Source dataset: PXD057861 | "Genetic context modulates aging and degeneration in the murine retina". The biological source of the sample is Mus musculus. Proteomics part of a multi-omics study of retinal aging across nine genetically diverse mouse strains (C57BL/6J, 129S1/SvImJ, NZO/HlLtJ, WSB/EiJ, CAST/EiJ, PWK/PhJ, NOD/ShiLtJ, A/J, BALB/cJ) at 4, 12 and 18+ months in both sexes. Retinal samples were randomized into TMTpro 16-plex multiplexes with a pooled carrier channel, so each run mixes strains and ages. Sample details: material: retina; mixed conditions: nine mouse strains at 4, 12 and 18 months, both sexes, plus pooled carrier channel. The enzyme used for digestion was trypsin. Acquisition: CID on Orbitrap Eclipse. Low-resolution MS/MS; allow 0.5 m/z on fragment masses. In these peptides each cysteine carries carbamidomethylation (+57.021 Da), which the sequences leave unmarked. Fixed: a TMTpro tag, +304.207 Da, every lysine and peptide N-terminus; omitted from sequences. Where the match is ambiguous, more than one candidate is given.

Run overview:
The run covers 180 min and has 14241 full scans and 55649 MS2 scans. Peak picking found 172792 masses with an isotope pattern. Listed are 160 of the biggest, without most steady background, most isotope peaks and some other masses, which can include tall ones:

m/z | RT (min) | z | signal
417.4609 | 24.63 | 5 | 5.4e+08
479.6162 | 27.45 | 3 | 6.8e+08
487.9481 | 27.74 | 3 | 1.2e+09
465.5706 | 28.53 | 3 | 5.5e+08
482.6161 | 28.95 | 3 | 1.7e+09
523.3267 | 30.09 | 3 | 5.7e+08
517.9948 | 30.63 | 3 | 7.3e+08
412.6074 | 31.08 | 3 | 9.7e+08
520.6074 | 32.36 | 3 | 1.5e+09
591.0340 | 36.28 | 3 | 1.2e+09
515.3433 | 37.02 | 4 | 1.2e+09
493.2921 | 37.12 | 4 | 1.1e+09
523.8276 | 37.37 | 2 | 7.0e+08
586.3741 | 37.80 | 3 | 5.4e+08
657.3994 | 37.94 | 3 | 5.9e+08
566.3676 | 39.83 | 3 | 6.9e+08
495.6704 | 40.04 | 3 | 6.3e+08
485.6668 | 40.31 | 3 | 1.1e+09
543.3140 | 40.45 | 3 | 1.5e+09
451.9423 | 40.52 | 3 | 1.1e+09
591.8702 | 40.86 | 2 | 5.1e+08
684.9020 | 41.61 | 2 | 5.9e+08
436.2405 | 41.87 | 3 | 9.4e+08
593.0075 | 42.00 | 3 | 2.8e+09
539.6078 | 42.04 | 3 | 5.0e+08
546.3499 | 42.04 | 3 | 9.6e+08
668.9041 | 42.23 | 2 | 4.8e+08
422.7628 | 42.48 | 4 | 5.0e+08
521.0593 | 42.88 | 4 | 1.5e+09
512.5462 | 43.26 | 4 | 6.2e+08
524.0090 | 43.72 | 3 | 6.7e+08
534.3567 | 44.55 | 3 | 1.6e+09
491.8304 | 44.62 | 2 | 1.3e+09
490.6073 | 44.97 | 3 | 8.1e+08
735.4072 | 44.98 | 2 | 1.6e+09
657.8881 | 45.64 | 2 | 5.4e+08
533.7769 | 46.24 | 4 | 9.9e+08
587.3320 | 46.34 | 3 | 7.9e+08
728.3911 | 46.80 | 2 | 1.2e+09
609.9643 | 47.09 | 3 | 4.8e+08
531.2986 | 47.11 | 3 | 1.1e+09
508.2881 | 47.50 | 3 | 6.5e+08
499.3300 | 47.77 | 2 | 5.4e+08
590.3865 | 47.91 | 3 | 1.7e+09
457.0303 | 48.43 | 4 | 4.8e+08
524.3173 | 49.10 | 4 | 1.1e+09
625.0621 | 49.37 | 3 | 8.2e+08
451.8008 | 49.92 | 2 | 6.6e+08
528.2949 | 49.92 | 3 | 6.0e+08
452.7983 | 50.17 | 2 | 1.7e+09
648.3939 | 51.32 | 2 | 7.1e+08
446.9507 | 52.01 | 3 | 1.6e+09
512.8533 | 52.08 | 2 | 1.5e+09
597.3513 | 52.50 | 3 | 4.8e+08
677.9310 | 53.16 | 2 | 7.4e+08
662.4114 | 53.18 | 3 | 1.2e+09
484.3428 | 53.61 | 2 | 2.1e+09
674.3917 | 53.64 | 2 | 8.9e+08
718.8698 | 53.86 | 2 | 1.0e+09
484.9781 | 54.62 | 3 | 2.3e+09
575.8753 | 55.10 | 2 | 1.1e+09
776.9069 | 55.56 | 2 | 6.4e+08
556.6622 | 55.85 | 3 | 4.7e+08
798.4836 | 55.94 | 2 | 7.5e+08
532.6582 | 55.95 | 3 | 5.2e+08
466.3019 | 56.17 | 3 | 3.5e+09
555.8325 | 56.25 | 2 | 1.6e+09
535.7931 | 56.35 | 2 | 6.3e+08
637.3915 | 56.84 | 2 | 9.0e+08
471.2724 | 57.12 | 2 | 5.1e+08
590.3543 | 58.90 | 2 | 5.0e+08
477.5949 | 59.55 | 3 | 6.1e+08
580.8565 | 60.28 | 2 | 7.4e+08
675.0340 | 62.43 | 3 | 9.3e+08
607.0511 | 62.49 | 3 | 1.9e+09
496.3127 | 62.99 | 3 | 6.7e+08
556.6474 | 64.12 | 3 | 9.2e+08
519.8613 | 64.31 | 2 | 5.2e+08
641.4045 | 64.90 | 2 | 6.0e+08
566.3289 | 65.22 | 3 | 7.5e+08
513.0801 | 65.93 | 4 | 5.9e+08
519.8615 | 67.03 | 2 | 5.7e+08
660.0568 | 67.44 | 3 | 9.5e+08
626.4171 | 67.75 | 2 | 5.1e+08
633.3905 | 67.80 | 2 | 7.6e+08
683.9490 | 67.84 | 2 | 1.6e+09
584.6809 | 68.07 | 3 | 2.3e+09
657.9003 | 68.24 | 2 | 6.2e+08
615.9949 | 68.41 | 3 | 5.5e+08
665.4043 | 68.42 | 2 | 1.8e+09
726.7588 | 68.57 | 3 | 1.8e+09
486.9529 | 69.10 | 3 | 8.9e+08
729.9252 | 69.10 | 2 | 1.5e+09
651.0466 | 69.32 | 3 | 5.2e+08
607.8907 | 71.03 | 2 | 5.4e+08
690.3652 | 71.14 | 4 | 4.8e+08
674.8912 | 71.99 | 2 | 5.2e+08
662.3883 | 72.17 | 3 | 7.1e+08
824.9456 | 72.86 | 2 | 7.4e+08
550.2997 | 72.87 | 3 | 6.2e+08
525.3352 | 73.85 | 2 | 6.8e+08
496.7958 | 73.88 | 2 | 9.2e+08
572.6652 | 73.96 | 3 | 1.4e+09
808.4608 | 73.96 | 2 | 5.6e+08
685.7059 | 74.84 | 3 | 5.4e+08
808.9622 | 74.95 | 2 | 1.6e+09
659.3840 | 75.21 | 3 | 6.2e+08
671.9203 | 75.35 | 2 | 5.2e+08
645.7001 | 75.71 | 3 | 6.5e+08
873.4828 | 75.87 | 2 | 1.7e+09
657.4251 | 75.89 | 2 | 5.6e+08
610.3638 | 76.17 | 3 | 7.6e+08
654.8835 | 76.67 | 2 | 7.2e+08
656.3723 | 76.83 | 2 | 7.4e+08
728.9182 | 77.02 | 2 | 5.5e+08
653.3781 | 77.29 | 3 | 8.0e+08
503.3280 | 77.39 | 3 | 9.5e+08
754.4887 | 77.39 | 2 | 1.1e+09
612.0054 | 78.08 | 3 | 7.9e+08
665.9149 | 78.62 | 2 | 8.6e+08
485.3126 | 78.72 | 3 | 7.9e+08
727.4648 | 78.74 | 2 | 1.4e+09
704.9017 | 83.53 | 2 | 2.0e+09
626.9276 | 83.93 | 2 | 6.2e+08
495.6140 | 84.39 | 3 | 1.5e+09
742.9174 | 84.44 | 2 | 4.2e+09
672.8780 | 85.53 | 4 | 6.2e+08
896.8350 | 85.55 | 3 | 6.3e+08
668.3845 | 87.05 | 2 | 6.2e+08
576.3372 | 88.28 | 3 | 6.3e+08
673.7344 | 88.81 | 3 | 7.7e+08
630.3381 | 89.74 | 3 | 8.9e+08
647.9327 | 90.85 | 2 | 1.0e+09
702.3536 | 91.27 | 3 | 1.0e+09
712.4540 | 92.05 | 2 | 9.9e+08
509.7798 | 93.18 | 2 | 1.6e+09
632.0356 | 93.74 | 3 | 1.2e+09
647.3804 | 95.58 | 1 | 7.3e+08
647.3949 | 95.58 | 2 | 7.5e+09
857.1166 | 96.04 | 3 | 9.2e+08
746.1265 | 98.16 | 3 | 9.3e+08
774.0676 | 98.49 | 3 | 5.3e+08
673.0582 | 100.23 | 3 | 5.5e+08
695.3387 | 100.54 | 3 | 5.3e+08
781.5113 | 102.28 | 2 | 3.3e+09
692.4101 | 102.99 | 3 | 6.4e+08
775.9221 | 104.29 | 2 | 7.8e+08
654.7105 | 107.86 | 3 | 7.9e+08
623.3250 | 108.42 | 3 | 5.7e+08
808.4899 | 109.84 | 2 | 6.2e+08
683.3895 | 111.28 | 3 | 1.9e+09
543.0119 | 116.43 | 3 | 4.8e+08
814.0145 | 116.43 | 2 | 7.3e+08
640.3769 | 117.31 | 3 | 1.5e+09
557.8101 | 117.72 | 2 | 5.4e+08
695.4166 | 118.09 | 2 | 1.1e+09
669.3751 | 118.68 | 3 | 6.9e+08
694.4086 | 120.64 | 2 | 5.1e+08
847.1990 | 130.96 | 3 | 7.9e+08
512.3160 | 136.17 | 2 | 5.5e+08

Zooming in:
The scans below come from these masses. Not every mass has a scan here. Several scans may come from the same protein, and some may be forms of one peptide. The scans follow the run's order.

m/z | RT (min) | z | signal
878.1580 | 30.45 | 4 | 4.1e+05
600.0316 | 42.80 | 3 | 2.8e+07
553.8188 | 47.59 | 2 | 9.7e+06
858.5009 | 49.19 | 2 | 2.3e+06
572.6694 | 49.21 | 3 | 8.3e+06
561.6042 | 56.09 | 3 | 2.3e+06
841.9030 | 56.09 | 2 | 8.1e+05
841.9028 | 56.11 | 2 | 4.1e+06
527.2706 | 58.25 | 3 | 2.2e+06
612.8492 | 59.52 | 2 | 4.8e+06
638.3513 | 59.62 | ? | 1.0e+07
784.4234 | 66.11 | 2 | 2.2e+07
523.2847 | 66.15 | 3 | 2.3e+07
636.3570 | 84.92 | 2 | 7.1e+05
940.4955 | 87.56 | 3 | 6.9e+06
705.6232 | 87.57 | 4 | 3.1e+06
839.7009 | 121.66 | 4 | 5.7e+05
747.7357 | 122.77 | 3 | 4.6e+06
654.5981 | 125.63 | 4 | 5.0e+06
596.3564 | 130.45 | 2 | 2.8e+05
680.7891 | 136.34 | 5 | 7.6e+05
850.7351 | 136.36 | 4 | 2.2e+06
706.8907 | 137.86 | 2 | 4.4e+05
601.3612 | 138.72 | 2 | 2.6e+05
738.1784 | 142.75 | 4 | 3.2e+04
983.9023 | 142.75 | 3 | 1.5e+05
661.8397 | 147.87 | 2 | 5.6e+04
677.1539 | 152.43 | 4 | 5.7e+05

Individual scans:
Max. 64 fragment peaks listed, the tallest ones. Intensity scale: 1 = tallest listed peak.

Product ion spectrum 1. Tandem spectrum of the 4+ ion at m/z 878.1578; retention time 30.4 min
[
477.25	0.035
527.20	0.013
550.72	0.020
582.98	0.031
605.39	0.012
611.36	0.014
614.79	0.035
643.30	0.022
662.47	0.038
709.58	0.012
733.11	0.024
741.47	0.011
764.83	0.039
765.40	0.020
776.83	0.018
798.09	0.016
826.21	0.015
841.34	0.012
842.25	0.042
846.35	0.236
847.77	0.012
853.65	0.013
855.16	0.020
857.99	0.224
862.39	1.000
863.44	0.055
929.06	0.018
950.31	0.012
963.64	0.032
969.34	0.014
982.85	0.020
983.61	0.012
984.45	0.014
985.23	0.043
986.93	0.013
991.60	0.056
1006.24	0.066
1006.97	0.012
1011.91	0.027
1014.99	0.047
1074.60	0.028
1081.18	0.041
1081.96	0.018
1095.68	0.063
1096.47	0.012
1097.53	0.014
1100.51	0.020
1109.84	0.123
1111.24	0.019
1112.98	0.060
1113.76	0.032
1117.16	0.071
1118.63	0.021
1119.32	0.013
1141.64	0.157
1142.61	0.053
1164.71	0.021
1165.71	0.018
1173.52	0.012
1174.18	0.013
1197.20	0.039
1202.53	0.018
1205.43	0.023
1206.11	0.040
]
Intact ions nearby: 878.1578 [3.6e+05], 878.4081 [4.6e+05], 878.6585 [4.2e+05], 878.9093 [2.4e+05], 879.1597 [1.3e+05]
Best hit: GDQGPM(ox)GHQGPVGQEGEP(ox)GRP(ox)GSP(ox)GLP(ox)GM(ox)P(ox)GR
Assignment confidence: less likely
Not ruled out: GDQGP(ox)MGHQGPVGQEGEP(ox)GRP(ox)GSP(ox)GLP(ox)GM(ox)P(ox)GR (less likely)
Positional isomers that this scan does not fully resolve.
Source protein: Collagen alpha-2(IV) chain (Col4a2, P08122), if the peptide is right
Marked peaks for the first candidate:
* 857.99 = y17++
* 1141.64 = y23++
* 991.60 = b17++
* 1014.99 = y20++
* 477.25 = b2
* 963.64 = b7

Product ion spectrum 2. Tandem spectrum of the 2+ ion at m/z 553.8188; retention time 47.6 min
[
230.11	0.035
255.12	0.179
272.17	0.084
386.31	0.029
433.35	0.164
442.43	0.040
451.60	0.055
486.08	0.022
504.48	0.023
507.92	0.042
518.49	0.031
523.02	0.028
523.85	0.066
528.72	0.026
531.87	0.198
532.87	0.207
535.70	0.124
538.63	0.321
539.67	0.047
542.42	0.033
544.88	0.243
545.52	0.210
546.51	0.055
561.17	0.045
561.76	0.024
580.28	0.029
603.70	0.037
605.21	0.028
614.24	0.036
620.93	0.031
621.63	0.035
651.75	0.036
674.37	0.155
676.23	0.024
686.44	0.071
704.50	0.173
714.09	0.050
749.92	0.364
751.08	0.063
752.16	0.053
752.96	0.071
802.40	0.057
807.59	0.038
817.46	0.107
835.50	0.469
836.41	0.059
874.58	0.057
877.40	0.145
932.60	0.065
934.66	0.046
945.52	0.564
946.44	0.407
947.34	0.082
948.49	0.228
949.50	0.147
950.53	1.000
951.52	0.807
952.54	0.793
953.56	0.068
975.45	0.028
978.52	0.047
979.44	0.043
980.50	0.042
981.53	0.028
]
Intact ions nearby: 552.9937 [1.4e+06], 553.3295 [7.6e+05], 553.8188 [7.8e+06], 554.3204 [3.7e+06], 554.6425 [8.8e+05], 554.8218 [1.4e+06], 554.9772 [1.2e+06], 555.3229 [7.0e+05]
Best hit: QLGTMPR
Assignment confidence: almost certain
Source protein: Glial fibrillary acidic protein (Gfap, P03995)
Marked peaks:
* 835.50 = b5
* 544.88 = precursor-H2O++
* 255.12 = y2-NH3
* 704.50 = b4
* 433.35 = b1
* 674.37 = y6
* 817.46 = b5-H2O
* 272.17 = y2
* 686.44 = b4-H2O
* 932.60 = b6
* 836.41 = b5 M+1
* 518.49 = a2
* 386.31 = y3-NH3

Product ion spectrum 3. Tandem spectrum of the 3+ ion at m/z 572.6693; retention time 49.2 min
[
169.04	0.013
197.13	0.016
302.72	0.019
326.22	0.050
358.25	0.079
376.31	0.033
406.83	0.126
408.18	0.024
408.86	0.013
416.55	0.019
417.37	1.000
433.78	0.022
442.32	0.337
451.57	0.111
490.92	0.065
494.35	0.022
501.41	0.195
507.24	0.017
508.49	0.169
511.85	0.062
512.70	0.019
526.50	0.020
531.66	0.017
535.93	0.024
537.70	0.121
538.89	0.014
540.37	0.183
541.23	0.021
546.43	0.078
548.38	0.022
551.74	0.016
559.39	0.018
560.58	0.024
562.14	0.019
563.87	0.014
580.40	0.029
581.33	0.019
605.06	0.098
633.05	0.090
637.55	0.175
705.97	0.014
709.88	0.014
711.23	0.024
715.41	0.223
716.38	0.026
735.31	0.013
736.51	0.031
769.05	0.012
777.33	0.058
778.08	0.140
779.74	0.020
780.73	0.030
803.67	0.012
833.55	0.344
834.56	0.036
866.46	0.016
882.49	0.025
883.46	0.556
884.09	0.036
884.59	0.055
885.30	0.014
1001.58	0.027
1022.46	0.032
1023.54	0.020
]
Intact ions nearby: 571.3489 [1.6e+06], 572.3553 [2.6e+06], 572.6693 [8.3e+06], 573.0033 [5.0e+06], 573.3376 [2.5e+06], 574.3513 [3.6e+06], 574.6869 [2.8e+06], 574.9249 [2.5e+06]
Best hit: APNQPAPVEGK
Assignment confidence: almost certain
Source protein: Reticulon-1 (Rtn1, Q8K0T0)
Marked peaks:
* 417.37 = y5++
* 883.46 = b6
* 833.55 = y5
* 442.32 = b6++
* 715.41 = b4
* 501.41 = y7++
* 540.37 = b8++
* 637.55 = y3
* 508.49 = y2
* 406.83 = b5++
* 451.57 = y1
* 605.06 = b9++
* 490.92 = b7++
* 834.56 = y5 M+1
* 376.31 = b1
* 736.51 = y4
* 1001.58 = y7
* 716.38 = b4 M+1

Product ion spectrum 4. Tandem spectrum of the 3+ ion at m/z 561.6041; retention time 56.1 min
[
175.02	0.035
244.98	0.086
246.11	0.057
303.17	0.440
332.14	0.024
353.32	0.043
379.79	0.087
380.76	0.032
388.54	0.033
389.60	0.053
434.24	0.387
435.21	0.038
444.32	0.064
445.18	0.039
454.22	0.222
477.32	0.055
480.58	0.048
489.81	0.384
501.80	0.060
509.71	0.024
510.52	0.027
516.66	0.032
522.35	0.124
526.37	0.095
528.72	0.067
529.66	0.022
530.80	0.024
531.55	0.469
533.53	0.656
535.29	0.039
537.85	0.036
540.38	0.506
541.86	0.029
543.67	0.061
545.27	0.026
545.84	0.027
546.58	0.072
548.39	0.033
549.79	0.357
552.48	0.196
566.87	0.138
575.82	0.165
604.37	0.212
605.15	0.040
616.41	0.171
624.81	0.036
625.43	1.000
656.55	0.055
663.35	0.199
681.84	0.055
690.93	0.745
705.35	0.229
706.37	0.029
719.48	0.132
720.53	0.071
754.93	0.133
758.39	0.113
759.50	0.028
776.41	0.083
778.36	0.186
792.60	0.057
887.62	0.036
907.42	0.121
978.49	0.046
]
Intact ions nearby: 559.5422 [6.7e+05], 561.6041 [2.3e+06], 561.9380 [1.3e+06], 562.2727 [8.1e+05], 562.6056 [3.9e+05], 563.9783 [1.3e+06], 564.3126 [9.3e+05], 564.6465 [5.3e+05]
Best hit: GDGEDEATAVMGAR
Assignment confidence: almost certain
Source protein: Reticulon-1 (Rtn1, Q8K0T0)
Marked peaks:
* 625.43 = b10++
* 690.93 = b11++
* 540.38 = b8++
* 531.55 = b8-H2O++
* 303.17 = y3
* 434.24 = y4
* 489.81 = b7++
* 705.35 = y7
* 454.22 = b6++
* 604.37 = y6
* 663.35 = b4
* 778.36 = b5
* 616.41 = b10-H2O++
* 754.93 = b13++
* 719.48 = b12++
* 907.42 = b6
* 758.39 = y8-H2O
* 379.79 = y8-H2O++
* 776.41 = y8
* 477.32 = b2
* 681.84 = b11-H2O++
* 978.49 = b7
* 353.32 = y7++
* 435.21 = y4 M+1
* 706.37 = y7 M+1
* 759.50 = y8-H2O M+1

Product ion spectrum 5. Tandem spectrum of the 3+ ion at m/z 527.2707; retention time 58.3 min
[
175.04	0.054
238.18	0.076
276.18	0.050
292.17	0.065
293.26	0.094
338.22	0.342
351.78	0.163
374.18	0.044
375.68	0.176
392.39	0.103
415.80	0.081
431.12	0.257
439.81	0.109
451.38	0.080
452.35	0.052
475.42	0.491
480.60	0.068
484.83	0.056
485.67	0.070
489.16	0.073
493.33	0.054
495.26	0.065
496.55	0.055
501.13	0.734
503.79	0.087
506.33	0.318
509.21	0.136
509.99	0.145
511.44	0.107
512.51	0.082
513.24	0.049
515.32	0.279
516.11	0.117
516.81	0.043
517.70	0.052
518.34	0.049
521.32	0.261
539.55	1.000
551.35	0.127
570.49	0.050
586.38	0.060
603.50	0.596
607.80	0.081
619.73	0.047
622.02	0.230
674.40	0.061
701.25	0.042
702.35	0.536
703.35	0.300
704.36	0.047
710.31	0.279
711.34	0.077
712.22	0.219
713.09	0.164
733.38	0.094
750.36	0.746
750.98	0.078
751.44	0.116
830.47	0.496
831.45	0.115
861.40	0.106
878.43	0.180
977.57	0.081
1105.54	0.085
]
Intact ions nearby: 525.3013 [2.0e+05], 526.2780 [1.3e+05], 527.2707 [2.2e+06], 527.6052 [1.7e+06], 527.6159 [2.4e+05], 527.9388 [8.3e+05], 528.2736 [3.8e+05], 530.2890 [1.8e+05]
Best hit: SFYQFQHYR
Assignment confidence: almost certain
Source protein: Exosome RNA helicase MTR4 (Mtrex, Q9CZU3)
Marked peaks:
* 539.55 = b2
* 750.36 = y5
* 603.50 = y4
* 702.35 = b3
* 830.47 = b4
* 475.42 = y3
* 338.22 = y2
* 622.02 = b7++
* 878.43 = y6
* 375.68 = y5++
* 831.45 = b4 M+1
* 439.81 = y6++
* 511.44 = a2
* 861.40 = y6-NH3
* 392.39 = b1
* 733.38 = y5-NH3
* 1105.54 = b6
* 415.80 = b4++
* 977.57 = b5
* 238.18 = y3++
* 674.40 = a3
* 175.04 = y1

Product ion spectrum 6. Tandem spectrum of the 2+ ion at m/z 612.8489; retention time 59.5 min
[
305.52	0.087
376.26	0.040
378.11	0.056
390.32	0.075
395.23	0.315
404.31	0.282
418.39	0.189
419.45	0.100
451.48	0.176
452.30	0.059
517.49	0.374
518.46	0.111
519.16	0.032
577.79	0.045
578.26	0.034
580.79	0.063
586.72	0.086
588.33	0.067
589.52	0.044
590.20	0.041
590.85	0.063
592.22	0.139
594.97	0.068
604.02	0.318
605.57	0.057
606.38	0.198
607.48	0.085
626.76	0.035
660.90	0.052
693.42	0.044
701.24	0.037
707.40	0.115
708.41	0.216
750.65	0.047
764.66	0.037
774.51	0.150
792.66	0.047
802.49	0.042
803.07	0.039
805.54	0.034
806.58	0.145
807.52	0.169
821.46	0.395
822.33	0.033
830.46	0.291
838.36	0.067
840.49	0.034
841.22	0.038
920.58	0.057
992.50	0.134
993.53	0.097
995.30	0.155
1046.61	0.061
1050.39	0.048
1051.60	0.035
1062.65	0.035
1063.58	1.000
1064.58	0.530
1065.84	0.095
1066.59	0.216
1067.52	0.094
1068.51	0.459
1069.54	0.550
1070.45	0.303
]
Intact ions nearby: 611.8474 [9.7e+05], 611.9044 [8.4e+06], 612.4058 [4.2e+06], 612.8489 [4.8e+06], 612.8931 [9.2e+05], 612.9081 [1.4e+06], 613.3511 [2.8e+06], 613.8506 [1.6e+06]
Best hit: VLPSEYGR
Assignment confidence: almost certain
Source protein: ABC transporter A subfamily member, A8a (Abca8a, A4PBQ7)
Marked peaks:
* 821.46 = y7
* 517.49 = b2
* 604.02 = precursor-H2O++
* 395.23 = y3
* 830.46 = b5
* 404.31 = b1
* 708.41 = y6
* 518.46 = b2 M+1
* 378.11 = y3-NH3
* 802.49 = a5
* 376.26 = a1
* 822.33 = y7 M+1

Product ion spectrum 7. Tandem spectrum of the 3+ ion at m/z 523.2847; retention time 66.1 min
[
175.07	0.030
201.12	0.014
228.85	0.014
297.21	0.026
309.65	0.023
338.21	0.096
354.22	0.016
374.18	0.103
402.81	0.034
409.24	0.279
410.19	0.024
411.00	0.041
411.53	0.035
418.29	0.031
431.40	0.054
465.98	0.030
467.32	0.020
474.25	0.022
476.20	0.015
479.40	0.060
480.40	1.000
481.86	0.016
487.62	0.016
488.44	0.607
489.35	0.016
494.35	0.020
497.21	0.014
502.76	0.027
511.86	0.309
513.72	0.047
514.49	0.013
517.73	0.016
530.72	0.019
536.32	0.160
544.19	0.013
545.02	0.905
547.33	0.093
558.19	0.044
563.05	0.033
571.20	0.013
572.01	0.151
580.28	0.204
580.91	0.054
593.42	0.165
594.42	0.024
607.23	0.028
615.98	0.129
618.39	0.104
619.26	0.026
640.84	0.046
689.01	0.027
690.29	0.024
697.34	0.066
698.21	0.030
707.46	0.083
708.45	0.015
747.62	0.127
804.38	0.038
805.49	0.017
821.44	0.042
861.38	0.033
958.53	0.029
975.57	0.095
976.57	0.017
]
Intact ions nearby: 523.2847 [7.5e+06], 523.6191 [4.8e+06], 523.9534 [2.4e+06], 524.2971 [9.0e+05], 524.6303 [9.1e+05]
Best hit: LEAENNLAAYR
Assignment confidence: almost certain
Source protein: Glial fibrillary acidic protein (Gfap, P03995)
Marked peaks:
* 480.40 = y4
* 545.02 = b7++
* 488.44 = b6++
* 409.24 = y3
* 580.28 = b8++
* 593.42 = y5
* 615.98 = b9++
* 747.62 = b4
* 618.39 = b3
* 374.18 = b4++
* 338.21 = y2
* 975.57 = b6
* 547.33 = b2
* 707.46 = y6
* 697.34 = b10++
* 479.40 = b6-H2O++
* 431.40 = b5++
* 821.44 = y7
* 861.38 = b5
* 418.29 = b1
* 175.07 = y1
* 958.53 = b6-NH3
* 619.26 = b3 M+1
* 297.21 = y5++
* 594.42 = y5 M+1
* 410.19 = y3 M+1
* 976.57 = b6 M+1
* 708.45 = y6 M+1

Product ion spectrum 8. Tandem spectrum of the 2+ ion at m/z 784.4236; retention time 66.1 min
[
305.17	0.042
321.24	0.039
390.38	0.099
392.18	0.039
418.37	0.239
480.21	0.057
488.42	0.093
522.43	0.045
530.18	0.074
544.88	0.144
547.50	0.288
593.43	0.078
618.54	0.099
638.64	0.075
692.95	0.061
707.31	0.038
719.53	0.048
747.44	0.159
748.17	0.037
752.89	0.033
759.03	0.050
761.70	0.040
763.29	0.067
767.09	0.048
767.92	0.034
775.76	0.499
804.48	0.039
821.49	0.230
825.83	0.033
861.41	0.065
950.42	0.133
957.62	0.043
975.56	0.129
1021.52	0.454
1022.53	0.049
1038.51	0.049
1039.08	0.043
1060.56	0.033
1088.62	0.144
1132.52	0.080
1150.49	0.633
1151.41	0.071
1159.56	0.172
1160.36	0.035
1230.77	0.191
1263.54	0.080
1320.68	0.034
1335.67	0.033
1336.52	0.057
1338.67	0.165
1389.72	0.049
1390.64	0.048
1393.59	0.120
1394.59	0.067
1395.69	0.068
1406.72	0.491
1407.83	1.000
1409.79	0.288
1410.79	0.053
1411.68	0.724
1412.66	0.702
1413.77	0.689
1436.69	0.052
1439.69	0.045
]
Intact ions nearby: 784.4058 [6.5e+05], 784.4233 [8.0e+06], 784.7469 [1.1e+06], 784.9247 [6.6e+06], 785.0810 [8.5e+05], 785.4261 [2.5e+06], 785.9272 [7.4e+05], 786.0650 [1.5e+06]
The same neutral mass as scan 7, in a different charge state and at about the same time. Recurring here: scan 7's b3, b4, b5, b6, y4, y5, y6 and y7.
Best hit: LEAENNLAAYR
Assignment confidence: almost certain
Source protein: Glial fibrillary acidic protein (Gfap, P03995)
Marked peaks:
* 1150.49 = y10
* 775.76 = precursor-H2O++
* 1021.52 = y9
* 547.50 = b2
* 418.37 = b1
* 821.49 = y7
* 1230.77 = b9
* 1159.56 = b8
* 747.44 = b4
* 1088.62 = b7
* 950.42 = y8
* 975.56 = b6
* 1393.59 = b10
* 390.38 = a1
* 618.54 = b3
* 1132.52 = y10-H2O
* 593.43 = y5
* 1151.41 = y10 M+1
* 1394.59 = b10 M+1
* 861.41 = b5
* 480.21 = y4
* 1022.53 = y9 M+1
* 719.53 = a4
* 957.62 = b6-H2O
* 321.24 = y2-NH3
* 804.48 = y7-NH3
* 392.18 = y3-NH3
* 707.31 = y6
* 1160.36 = b8 M+1

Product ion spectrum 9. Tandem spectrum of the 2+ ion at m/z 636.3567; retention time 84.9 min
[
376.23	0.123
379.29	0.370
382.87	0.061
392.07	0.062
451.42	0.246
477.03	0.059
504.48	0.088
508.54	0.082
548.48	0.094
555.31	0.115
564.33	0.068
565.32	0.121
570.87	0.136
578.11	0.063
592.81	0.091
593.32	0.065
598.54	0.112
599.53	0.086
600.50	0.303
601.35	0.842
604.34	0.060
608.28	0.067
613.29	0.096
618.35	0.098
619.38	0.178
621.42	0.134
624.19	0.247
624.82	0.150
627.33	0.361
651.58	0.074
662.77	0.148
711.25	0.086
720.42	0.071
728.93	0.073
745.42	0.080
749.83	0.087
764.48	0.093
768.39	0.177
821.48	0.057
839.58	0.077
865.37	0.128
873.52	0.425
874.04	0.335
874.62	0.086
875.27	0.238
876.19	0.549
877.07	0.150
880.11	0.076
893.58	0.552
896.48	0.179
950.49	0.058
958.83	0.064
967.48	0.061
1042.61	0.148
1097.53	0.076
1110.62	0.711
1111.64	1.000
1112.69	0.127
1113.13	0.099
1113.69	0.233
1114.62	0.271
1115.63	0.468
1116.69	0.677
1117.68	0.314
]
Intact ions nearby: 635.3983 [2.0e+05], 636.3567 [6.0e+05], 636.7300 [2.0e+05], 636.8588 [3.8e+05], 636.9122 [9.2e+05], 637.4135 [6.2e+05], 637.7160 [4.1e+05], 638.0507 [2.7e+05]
Best hit: AQFLEGFR
Assignment confidence: almost certain
Source protein: E3 ubiquitin-protein ligase UBR1 (Ubr1, O70481)
Marked peaks:
* 893.58 = b5
* 379.29 = y3
* 627.33 = precursor-H2O++
* 896.48 = y7
* 768.39 = y6
* 621.42 = y5
* 376.23 = b1
* 764.48 = b4
* 504.48 = b2
* 1097.53 = b7
* 651.58 = b3
* 604.34 = y5-NH3
* 950.49 = b6

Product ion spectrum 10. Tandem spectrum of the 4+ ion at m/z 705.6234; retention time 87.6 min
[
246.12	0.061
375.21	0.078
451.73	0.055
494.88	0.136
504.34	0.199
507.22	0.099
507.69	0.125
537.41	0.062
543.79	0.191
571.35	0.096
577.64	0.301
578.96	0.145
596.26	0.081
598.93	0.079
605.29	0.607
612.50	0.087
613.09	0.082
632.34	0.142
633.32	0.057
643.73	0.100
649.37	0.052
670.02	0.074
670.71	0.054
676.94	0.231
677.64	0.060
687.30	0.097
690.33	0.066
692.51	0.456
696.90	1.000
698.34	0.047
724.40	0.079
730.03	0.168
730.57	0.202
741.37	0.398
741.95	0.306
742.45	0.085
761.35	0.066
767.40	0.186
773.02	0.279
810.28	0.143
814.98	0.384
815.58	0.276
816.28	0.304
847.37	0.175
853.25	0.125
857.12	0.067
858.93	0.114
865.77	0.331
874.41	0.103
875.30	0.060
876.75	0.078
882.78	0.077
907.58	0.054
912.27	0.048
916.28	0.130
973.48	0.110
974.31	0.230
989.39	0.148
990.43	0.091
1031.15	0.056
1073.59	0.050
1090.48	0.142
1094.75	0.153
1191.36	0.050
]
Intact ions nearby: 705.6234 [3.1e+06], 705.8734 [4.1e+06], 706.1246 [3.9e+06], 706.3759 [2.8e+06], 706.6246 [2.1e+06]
Best hit: LKYPLEEFTTDNQQEEAR
Assignment confidence: almost certain
Source protein: 4-aminobutyrate aminotransferase, mitochondrial (Abat, P61922)
Marked peaks:
* 741.37 = b7++
* 814.98 = b8++
* 865.77 = b9++
* 676.94 = b6++
* 504.34 = y4
* 1094.75 = b13++
* 989.39 = y8
* 1090.48 = y9
* 632.34 = y5
* 916.28 = b10++
* 507.69 = b3++
* 973.48 = b11++
* 874.41 = y7
* 990.43 = y8 M+1
* 612.50 = b5++
* 596.26 = y10++
* 375.21 = y3
* 670.02 = y11++
* 246.12 = y2
* 875.30 = y7 M+1
* 633.32 = y5 M+1
* 1191.36 = y10

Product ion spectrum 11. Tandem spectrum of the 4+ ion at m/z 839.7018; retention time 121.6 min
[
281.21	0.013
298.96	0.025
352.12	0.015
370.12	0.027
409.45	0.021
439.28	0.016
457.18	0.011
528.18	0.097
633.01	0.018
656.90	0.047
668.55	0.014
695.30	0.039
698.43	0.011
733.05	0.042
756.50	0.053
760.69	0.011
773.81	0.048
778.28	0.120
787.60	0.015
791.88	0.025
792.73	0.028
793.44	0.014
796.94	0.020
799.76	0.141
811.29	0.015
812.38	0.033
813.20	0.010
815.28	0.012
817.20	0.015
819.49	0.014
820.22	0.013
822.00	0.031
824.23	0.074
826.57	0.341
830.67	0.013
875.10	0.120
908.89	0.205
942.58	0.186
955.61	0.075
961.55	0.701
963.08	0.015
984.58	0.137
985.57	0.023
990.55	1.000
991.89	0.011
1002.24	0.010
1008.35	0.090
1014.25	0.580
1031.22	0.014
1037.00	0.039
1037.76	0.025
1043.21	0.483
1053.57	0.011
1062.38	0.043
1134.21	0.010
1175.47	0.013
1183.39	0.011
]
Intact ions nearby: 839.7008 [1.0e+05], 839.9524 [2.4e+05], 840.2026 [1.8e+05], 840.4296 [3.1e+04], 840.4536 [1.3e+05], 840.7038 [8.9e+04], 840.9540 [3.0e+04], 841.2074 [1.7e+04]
Best hit: not identified

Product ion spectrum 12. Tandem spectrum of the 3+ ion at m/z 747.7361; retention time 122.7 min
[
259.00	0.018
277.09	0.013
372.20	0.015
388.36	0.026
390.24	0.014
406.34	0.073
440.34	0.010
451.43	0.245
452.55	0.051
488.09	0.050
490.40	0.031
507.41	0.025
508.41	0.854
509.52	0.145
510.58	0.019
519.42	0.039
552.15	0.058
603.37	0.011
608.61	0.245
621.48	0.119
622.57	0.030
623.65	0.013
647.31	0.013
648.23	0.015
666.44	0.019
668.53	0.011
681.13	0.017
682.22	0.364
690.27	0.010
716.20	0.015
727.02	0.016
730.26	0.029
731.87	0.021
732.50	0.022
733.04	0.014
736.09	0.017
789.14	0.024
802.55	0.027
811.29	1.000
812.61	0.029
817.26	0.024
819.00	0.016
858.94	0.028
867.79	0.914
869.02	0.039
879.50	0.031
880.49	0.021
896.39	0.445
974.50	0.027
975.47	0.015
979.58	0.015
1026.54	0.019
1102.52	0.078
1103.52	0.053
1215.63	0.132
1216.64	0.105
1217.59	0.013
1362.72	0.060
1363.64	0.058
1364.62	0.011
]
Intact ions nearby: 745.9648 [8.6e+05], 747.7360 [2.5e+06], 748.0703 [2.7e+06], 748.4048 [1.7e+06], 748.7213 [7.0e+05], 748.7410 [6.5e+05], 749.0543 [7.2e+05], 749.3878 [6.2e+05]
Best hit: FTEEYQLFEELGK
Assignment confidence: almost certain
Source protein: Calcium/calmodulin-dependent protein kinase type II subunit alpha (Camk2a, P11798)
Marked peaks:
* 811.29 = b10++ or b4
* 867.79 = b11++
* 508.41 = y2
* 896.39 = b12++
* 682.22 = b8++
* 608.61 = b7++
* 451.43 = y1
* 509.52 = y2 M+1
* 1215.63 = b7
* 621.48 = y3
* 1216.64 = b7 M+1
* 1102.52 = b6
* 1362.72 = b8
* 1363.64 = b8 M+1
* 1103.52 = b6 M+1
* 452.55 = y1 M+1
* 490.40 = y2-H2O
* 879.50 = y5
* 622.57 = y3 M+1
* 974.50 = b5
* 732.50 = y4-H2O
* 880.49 = y5 M+1
* 975.47 = b5 M+1

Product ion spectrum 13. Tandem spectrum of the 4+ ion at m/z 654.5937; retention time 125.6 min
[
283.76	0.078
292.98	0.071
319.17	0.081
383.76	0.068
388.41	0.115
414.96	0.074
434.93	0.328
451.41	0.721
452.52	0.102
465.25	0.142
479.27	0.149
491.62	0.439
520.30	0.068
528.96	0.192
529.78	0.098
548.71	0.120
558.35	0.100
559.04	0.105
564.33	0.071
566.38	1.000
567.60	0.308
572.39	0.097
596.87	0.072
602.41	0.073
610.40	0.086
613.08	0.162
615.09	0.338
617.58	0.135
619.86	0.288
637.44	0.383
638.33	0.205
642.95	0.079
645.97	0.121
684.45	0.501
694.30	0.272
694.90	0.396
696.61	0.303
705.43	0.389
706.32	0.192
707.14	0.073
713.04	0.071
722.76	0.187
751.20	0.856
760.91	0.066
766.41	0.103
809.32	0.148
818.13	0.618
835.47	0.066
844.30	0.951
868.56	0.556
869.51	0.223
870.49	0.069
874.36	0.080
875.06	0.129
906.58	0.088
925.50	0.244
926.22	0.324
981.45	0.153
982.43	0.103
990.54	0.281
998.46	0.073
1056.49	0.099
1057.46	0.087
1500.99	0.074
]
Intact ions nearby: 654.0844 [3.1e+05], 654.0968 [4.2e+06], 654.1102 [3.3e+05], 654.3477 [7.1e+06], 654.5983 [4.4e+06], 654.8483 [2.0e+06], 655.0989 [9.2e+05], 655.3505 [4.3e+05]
Best hit: ITDAYLDQYLWYEADK
Assignment confidence: almost certain
Source protein: Pre-mRNA-processing-splicing factor 8 (Prpf8, Q99PV0)
Marked peaks:
* 566.38 = y2
* 844.30 = b11++
* 751.20 = b10++
* 451.41 = y1
* 818.13 = y10++
* 868.56 = b5
* 705.43 = b4
* 637.44 = y3
* 615.09 = y7++
* 434.93 = b5++
* 696.61 = y8++
* 694.30 = b9++
* 925.50 = b12++
* 869.51 = b5 M+1
* 638.33 = y3 M+1
* 706.32 = b4 M+1
* 613.08 = b8++
* 465.25 = y5++
* 766.41 = y4
* 452.52 = y1 M+1
* 558.35 = y6++
* 319.17 = y3++
* 874.36 = y11++
* 283.76 = y2++
* 1500.99 = b10
* 383.76 = y4++

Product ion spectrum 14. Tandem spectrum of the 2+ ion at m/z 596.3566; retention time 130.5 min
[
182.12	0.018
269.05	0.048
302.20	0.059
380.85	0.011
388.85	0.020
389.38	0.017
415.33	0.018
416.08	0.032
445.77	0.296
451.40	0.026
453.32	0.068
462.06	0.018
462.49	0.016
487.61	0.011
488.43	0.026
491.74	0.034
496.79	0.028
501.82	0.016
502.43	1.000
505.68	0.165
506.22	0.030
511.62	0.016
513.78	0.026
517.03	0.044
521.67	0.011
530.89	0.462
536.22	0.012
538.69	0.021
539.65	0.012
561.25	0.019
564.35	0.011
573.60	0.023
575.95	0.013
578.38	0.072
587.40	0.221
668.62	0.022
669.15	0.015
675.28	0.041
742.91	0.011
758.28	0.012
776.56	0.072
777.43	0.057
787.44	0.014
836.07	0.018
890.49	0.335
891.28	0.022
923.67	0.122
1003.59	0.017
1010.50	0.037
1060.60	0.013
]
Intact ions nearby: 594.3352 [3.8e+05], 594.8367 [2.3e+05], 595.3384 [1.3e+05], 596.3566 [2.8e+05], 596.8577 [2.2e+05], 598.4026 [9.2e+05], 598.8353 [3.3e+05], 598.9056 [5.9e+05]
Best hit: WNTALIGL
Assignment confidence: almost certain
Source protein: Pre-mRNA-processing-splicing factor 8 (Prpf8, Q99PV0)
Marked peaks:
* 890.49 = b5
* 302.20 = y3
* 777.43 = b4
* 1003.59 = b6
* 1060.60 = b7

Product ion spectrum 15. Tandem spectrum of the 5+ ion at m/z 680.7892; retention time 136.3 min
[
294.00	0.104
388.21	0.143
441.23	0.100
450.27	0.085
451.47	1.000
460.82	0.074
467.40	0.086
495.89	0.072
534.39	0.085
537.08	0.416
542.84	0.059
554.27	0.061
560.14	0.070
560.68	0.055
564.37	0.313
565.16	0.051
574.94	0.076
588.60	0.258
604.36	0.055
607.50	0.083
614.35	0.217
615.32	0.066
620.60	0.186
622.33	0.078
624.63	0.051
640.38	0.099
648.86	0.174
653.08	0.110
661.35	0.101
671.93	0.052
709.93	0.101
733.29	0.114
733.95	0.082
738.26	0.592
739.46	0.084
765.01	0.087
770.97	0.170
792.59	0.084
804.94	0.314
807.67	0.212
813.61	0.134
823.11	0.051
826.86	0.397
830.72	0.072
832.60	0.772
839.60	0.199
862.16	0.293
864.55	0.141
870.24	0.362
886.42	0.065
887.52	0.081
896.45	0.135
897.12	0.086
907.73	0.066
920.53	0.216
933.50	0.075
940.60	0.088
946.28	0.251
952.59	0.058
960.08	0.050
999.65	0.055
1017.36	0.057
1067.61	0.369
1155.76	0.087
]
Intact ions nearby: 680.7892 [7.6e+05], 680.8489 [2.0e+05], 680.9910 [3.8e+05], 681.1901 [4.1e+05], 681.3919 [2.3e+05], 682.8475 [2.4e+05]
Best hit: ALVSEEGEGKNPVDYIQGLLDLK
Assignment confidence: almost certain
Source protein: Cullin-3 (Cul3, Q9JLV5)
Marked peaks:
* 451.47 = y1
* 564.37 = y2
* 862.16 = b11++
* 588.60 = b3
* 839.60 = y12++
* 1155.76 = b16++
* 792.59 = y4
* 933.50 = b6
* 830.72 = y12-H2O++
* 960.08 = b13++

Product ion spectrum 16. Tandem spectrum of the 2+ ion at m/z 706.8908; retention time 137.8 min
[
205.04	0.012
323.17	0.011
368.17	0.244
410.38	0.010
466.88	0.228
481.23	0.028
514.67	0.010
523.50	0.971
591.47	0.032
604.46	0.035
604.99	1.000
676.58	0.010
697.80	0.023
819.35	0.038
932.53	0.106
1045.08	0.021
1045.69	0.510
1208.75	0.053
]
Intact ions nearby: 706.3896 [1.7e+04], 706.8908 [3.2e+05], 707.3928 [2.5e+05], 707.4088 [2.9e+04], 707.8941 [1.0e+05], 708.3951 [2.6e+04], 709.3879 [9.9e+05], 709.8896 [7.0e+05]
Best hit: SQAIDLLYW
Assignment confidence: almost certain
Source protein: a variant or close relative of Reticulon-1 (Rtn1, Q8K0T0)
Marked peaks:
* 1045.69 = b7
* 368.17 = y2
* 932.53 = b6
* 1208.75 = b8
* 819.35 = b5
* 591.47 = b3
* 481.23 = y3
* 697.80 = precursor-H2O++
* 205.04 = y1

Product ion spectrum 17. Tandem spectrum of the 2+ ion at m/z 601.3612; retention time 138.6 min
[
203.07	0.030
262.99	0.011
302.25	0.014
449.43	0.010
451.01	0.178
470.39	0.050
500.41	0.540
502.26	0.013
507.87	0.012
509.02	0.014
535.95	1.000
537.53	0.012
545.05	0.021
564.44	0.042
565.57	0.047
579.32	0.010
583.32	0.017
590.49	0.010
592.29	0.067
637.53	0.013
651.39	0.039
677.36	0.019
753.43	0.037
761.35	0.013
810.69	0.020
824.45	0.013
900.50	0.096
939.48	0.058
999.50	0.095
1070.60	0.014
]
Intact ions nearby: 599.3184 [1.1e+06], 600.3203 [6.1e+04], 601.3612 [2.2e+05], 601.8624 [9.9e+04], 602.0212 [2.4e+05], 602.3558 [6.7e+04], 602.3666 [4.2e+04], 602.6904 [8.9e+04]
Best hit: ALTYFVAL
Assignment confidence: highly likely
Source protein: Cytochrome c oxidase subunit 6A1, mitochondrial (Cox6a1, P43024)
Marked peaks:
* 900.50 = b5
* 999.50 = b6
* 592.29 = precursor-H2O++
* 753.43 = b4
* 203.07 = y2
* 1070.60 = b7

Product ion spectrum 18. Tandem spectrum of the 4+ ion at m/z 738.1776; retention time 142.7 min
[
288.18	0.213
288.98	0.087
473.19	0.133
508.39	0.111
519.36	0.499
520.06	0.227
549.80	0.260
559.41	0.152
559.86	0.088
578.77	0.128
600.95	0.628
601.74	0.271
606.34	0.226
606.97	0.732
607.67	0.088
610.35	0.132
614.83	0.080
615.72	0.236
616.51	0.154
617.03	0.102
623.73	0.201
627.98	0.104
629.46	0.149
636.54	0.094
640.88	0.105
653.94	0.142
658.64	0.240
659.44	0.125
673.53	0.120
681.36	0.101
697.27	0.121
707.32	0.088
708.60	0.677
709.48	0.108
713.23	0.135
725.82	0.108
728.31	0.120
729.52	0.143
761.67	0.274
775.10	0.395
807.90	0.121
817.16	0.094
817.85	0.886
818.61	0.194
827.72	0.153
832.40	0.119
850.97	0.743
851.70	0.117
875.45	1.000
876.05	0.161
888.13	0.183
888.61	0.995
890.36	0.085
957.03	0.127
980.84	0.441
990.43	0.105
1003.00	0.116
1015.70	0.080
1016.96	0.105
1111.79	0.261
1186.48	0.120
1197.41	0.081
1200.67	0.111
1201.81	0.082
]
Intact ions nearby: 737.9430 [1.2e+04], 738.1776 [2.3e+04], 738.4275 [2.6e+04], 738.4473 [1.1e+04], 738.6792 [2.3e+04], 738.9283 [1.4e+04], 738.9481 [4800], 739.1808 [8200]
Best hit: SNVKPNSGELDPLYVVEVLLR
Assignment confidence: almost certain
Source protein: Exosome RNA helicase MTR4 (Mtrex, Q9CZU3)
Marked peaks:
* 875.45 = b11++
* 817.85 = b10++
* 600.95 = y10++
* 519.36 = b4++
* 980.84 = b13++
* 761.67 = b9++
* 1111.79 = b15++
* 658.64 = y11++
* 288.18 = y2
* 827.72 = y7
* 629.46 = y5
* 957.03 = y17++
* 807.90 = y14++
* 728.31 = y6
* 851.70 = y15++
* 1200.67 = y10
* 990.43 = y8
* 1201.81 = y10 M+1

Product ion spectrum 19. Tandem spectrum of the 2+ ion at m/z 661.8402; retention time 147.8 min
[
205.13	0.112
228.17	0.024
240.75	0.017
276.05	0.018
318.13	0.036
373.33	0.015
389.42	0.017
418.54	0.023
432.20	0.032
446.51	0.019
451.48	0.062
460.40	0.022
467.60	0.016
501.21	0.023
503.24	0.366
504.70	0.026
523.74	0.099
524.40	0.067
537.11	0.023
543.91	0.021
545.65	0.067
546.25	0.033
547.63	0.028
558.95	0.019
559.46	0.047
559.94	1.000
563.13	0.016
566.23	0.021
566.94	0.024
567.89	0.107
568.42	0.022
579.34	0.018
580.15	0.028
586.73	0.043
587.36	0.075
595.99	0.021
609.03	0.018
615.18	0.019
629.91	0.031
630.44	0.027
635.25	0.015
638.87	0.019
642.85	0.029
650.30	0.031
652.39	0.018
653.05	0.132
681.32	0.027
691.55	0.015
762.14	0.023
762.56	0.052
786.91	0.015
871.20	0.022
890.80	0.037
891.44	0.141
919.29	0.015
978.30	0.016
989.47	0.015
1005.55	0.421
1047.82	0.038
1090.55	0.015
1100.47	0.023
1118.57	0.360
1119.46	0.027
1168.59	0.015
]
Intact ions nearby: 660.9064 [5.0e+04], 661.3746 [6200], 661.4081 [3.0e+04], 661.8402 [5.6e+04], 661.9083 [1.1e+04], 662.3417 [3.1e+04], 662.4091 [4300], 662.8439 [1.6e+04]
Best hit: FYFENLW
Assignment confidence: almost certain
Source protein: Calcium/calmodulin-dependent protein kinase type II subunit alpha (Camk2a, P11798)
Marked peaks:
* 1005.55 = b5
* 1118.57 = b6
* 891.44 = b4
* 653.05 = precursor-H2O++
* 205.13 = y1
* 587.36 = a2
* 318.13 = y2
* 432.20 = y3
* 1119.46 = b6 M+1
* 1100.47 = b6-H2O

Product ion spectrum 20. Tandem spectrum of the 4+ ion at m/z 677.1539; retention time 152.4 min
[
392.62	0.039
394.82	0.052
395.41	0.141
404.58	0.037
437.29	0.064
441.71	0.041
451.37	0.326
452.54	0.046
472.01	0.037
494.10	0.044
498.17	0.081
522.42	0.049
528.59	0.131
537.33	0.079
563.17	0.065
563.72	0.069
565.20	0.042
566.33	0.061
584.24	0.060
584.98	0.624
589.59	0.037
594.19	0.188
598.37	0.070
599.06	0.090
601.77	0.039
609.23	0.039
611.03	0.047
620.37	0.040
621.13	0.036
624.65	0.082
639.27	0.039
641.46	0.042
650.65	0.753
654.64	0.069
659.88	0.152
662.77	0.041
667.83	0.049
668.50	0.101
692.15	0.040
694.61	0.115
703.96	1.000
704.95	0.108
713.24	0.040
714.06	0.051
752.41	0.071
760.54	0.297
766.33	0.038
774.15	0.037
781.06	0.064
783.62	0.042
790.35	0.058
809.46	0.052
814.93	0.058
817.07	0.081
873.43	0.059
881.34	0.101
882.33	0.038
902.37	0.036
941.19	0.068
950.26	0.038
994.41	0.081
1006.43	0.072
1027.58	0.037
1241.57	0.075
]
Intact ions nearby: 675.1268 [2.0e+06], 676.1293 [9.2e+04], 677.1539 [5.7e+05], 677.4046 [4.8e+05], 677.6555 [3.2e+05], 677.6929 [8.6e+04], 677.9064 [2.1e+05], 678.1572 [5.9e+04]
Best hit: LSALALLSLLPSDNSVIQDK
Assignment confidence: highly likely
Source protein: Importin-11 (Ipo11, Q8K2V6)
Marked peaks:
* 703.96 = y10++
* 650.65 = b10++
* 451.37 = y1
* 760.54 = b5 or y11++
* 594.19 = b9++
* 694.61 = y3
* 817.07 = y12++
* 566.33 = y2
* 452.54 = y1 M+1

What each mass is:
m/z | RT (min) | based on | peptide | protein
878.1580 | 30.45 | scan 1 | GDQGPM(ox)GHQGPVGQEGEP(ox)GRP(ox)GSP(ox)GLP(ox)GM(ox)P(ox)GR (only a guess) | Col4a2, if the peptide is right
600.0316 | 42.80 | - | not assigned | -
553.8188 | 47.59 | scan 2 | QLGTMPR | Gfap
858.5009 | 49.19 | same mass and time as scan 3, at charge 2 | APNQPAPVEGK | Rtn1
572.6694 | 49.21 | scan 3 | APNQPAPVEGK | Rtn1
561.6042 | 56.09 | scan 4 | GDGEDEATAVMGAR | Rtn1
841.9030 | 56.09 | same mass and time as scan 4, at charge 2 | GDGEDEATAVMGAR | Rtn1
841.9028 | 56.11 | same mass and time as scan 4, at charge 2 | GDGEDEATAVMGAR | Rtn1
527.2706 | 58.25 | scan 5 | SFYQFQHYR | Mtrex
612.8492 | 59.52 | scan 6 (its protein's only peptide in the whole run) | VLPSEYGR | Abca8a (rests on one peptide)
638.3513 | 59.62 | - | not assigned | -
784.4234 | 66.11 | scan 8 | LEAENNLAAYR | Gfap
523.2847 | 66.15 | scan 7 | LEAENNLAAYR | Gfap
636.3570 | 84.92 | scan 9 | AQFLEGFR | Ubr1
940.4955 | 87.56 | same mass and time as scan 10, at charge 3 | LKYPLEEFTTDNQQEEAR | Abat
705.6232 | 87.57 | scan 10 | LKYPLEEFTTDNQQEEAR | Abat
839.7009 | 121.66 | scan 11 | not assigned | -
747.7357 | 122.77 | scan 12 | FTEEYQLFEELGK | Camk2a
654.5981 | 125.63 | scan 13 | ITDAYLDQYLWYEADK | Prpf8
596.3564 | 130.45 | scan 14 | WNTALIGL | Prpf8
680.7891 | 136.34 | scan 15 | ALVSEEGEGKNPVDYIQGLLDLK | Cul3
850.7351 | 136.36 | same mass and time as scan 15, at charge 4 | ALVSEEGEGKNPVDYIQGLLDLK | Cul3
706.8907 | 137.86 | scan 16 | SQAIDLLYW | a variant or close relative of Rtn1
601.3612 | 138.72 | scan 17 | ALTYFVAL | Cox6a1
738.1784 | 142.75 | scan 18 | SNVKPNSGELDPLYVVEVLLR | Mtrex
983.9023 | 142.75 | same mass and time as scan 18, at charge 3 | SNVKPNSGELDPLYVVEVLLR | Mtrex
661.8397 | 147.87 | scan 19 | FYFENLW | Camk2a
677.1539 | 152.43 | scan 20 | LSALALLSLLPSDNSVIQDK | Ipo11

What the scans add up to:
- Scans 2, 7 and 8: 2 peptides of Glial fibrillary acidic protein (Gfap, P03995). These scans cover residues 27-33 and 160-170 of its 430 residues.
- Scans 3, 4 and 16: 3 peptides of Reticulon-1 (Rtn1, Q8K0T0) or of its close relatives.
- Scans 5 and 18: 2 peptides of Exosome RNA helicase MTR4 (Mtrex, Q9CZU3). These scans cover residues 586-594 and 679-699 of its 1040 residues.
- Scans 12 and 19: 2 peptides of Calcium/calmodulin-dependent protein kinase type II subunit alpha (Camk2a, P11798). These scans cover residues 9-21 and 397-403 of its 478 residues.
- Scans 13 and 14: 2 peptides of Pre-mRNA-processing-splicing factor 8 (Prpf8, Q99PV0). These scans cover residues 917-932 and 1263-1270 of its 2335 residues.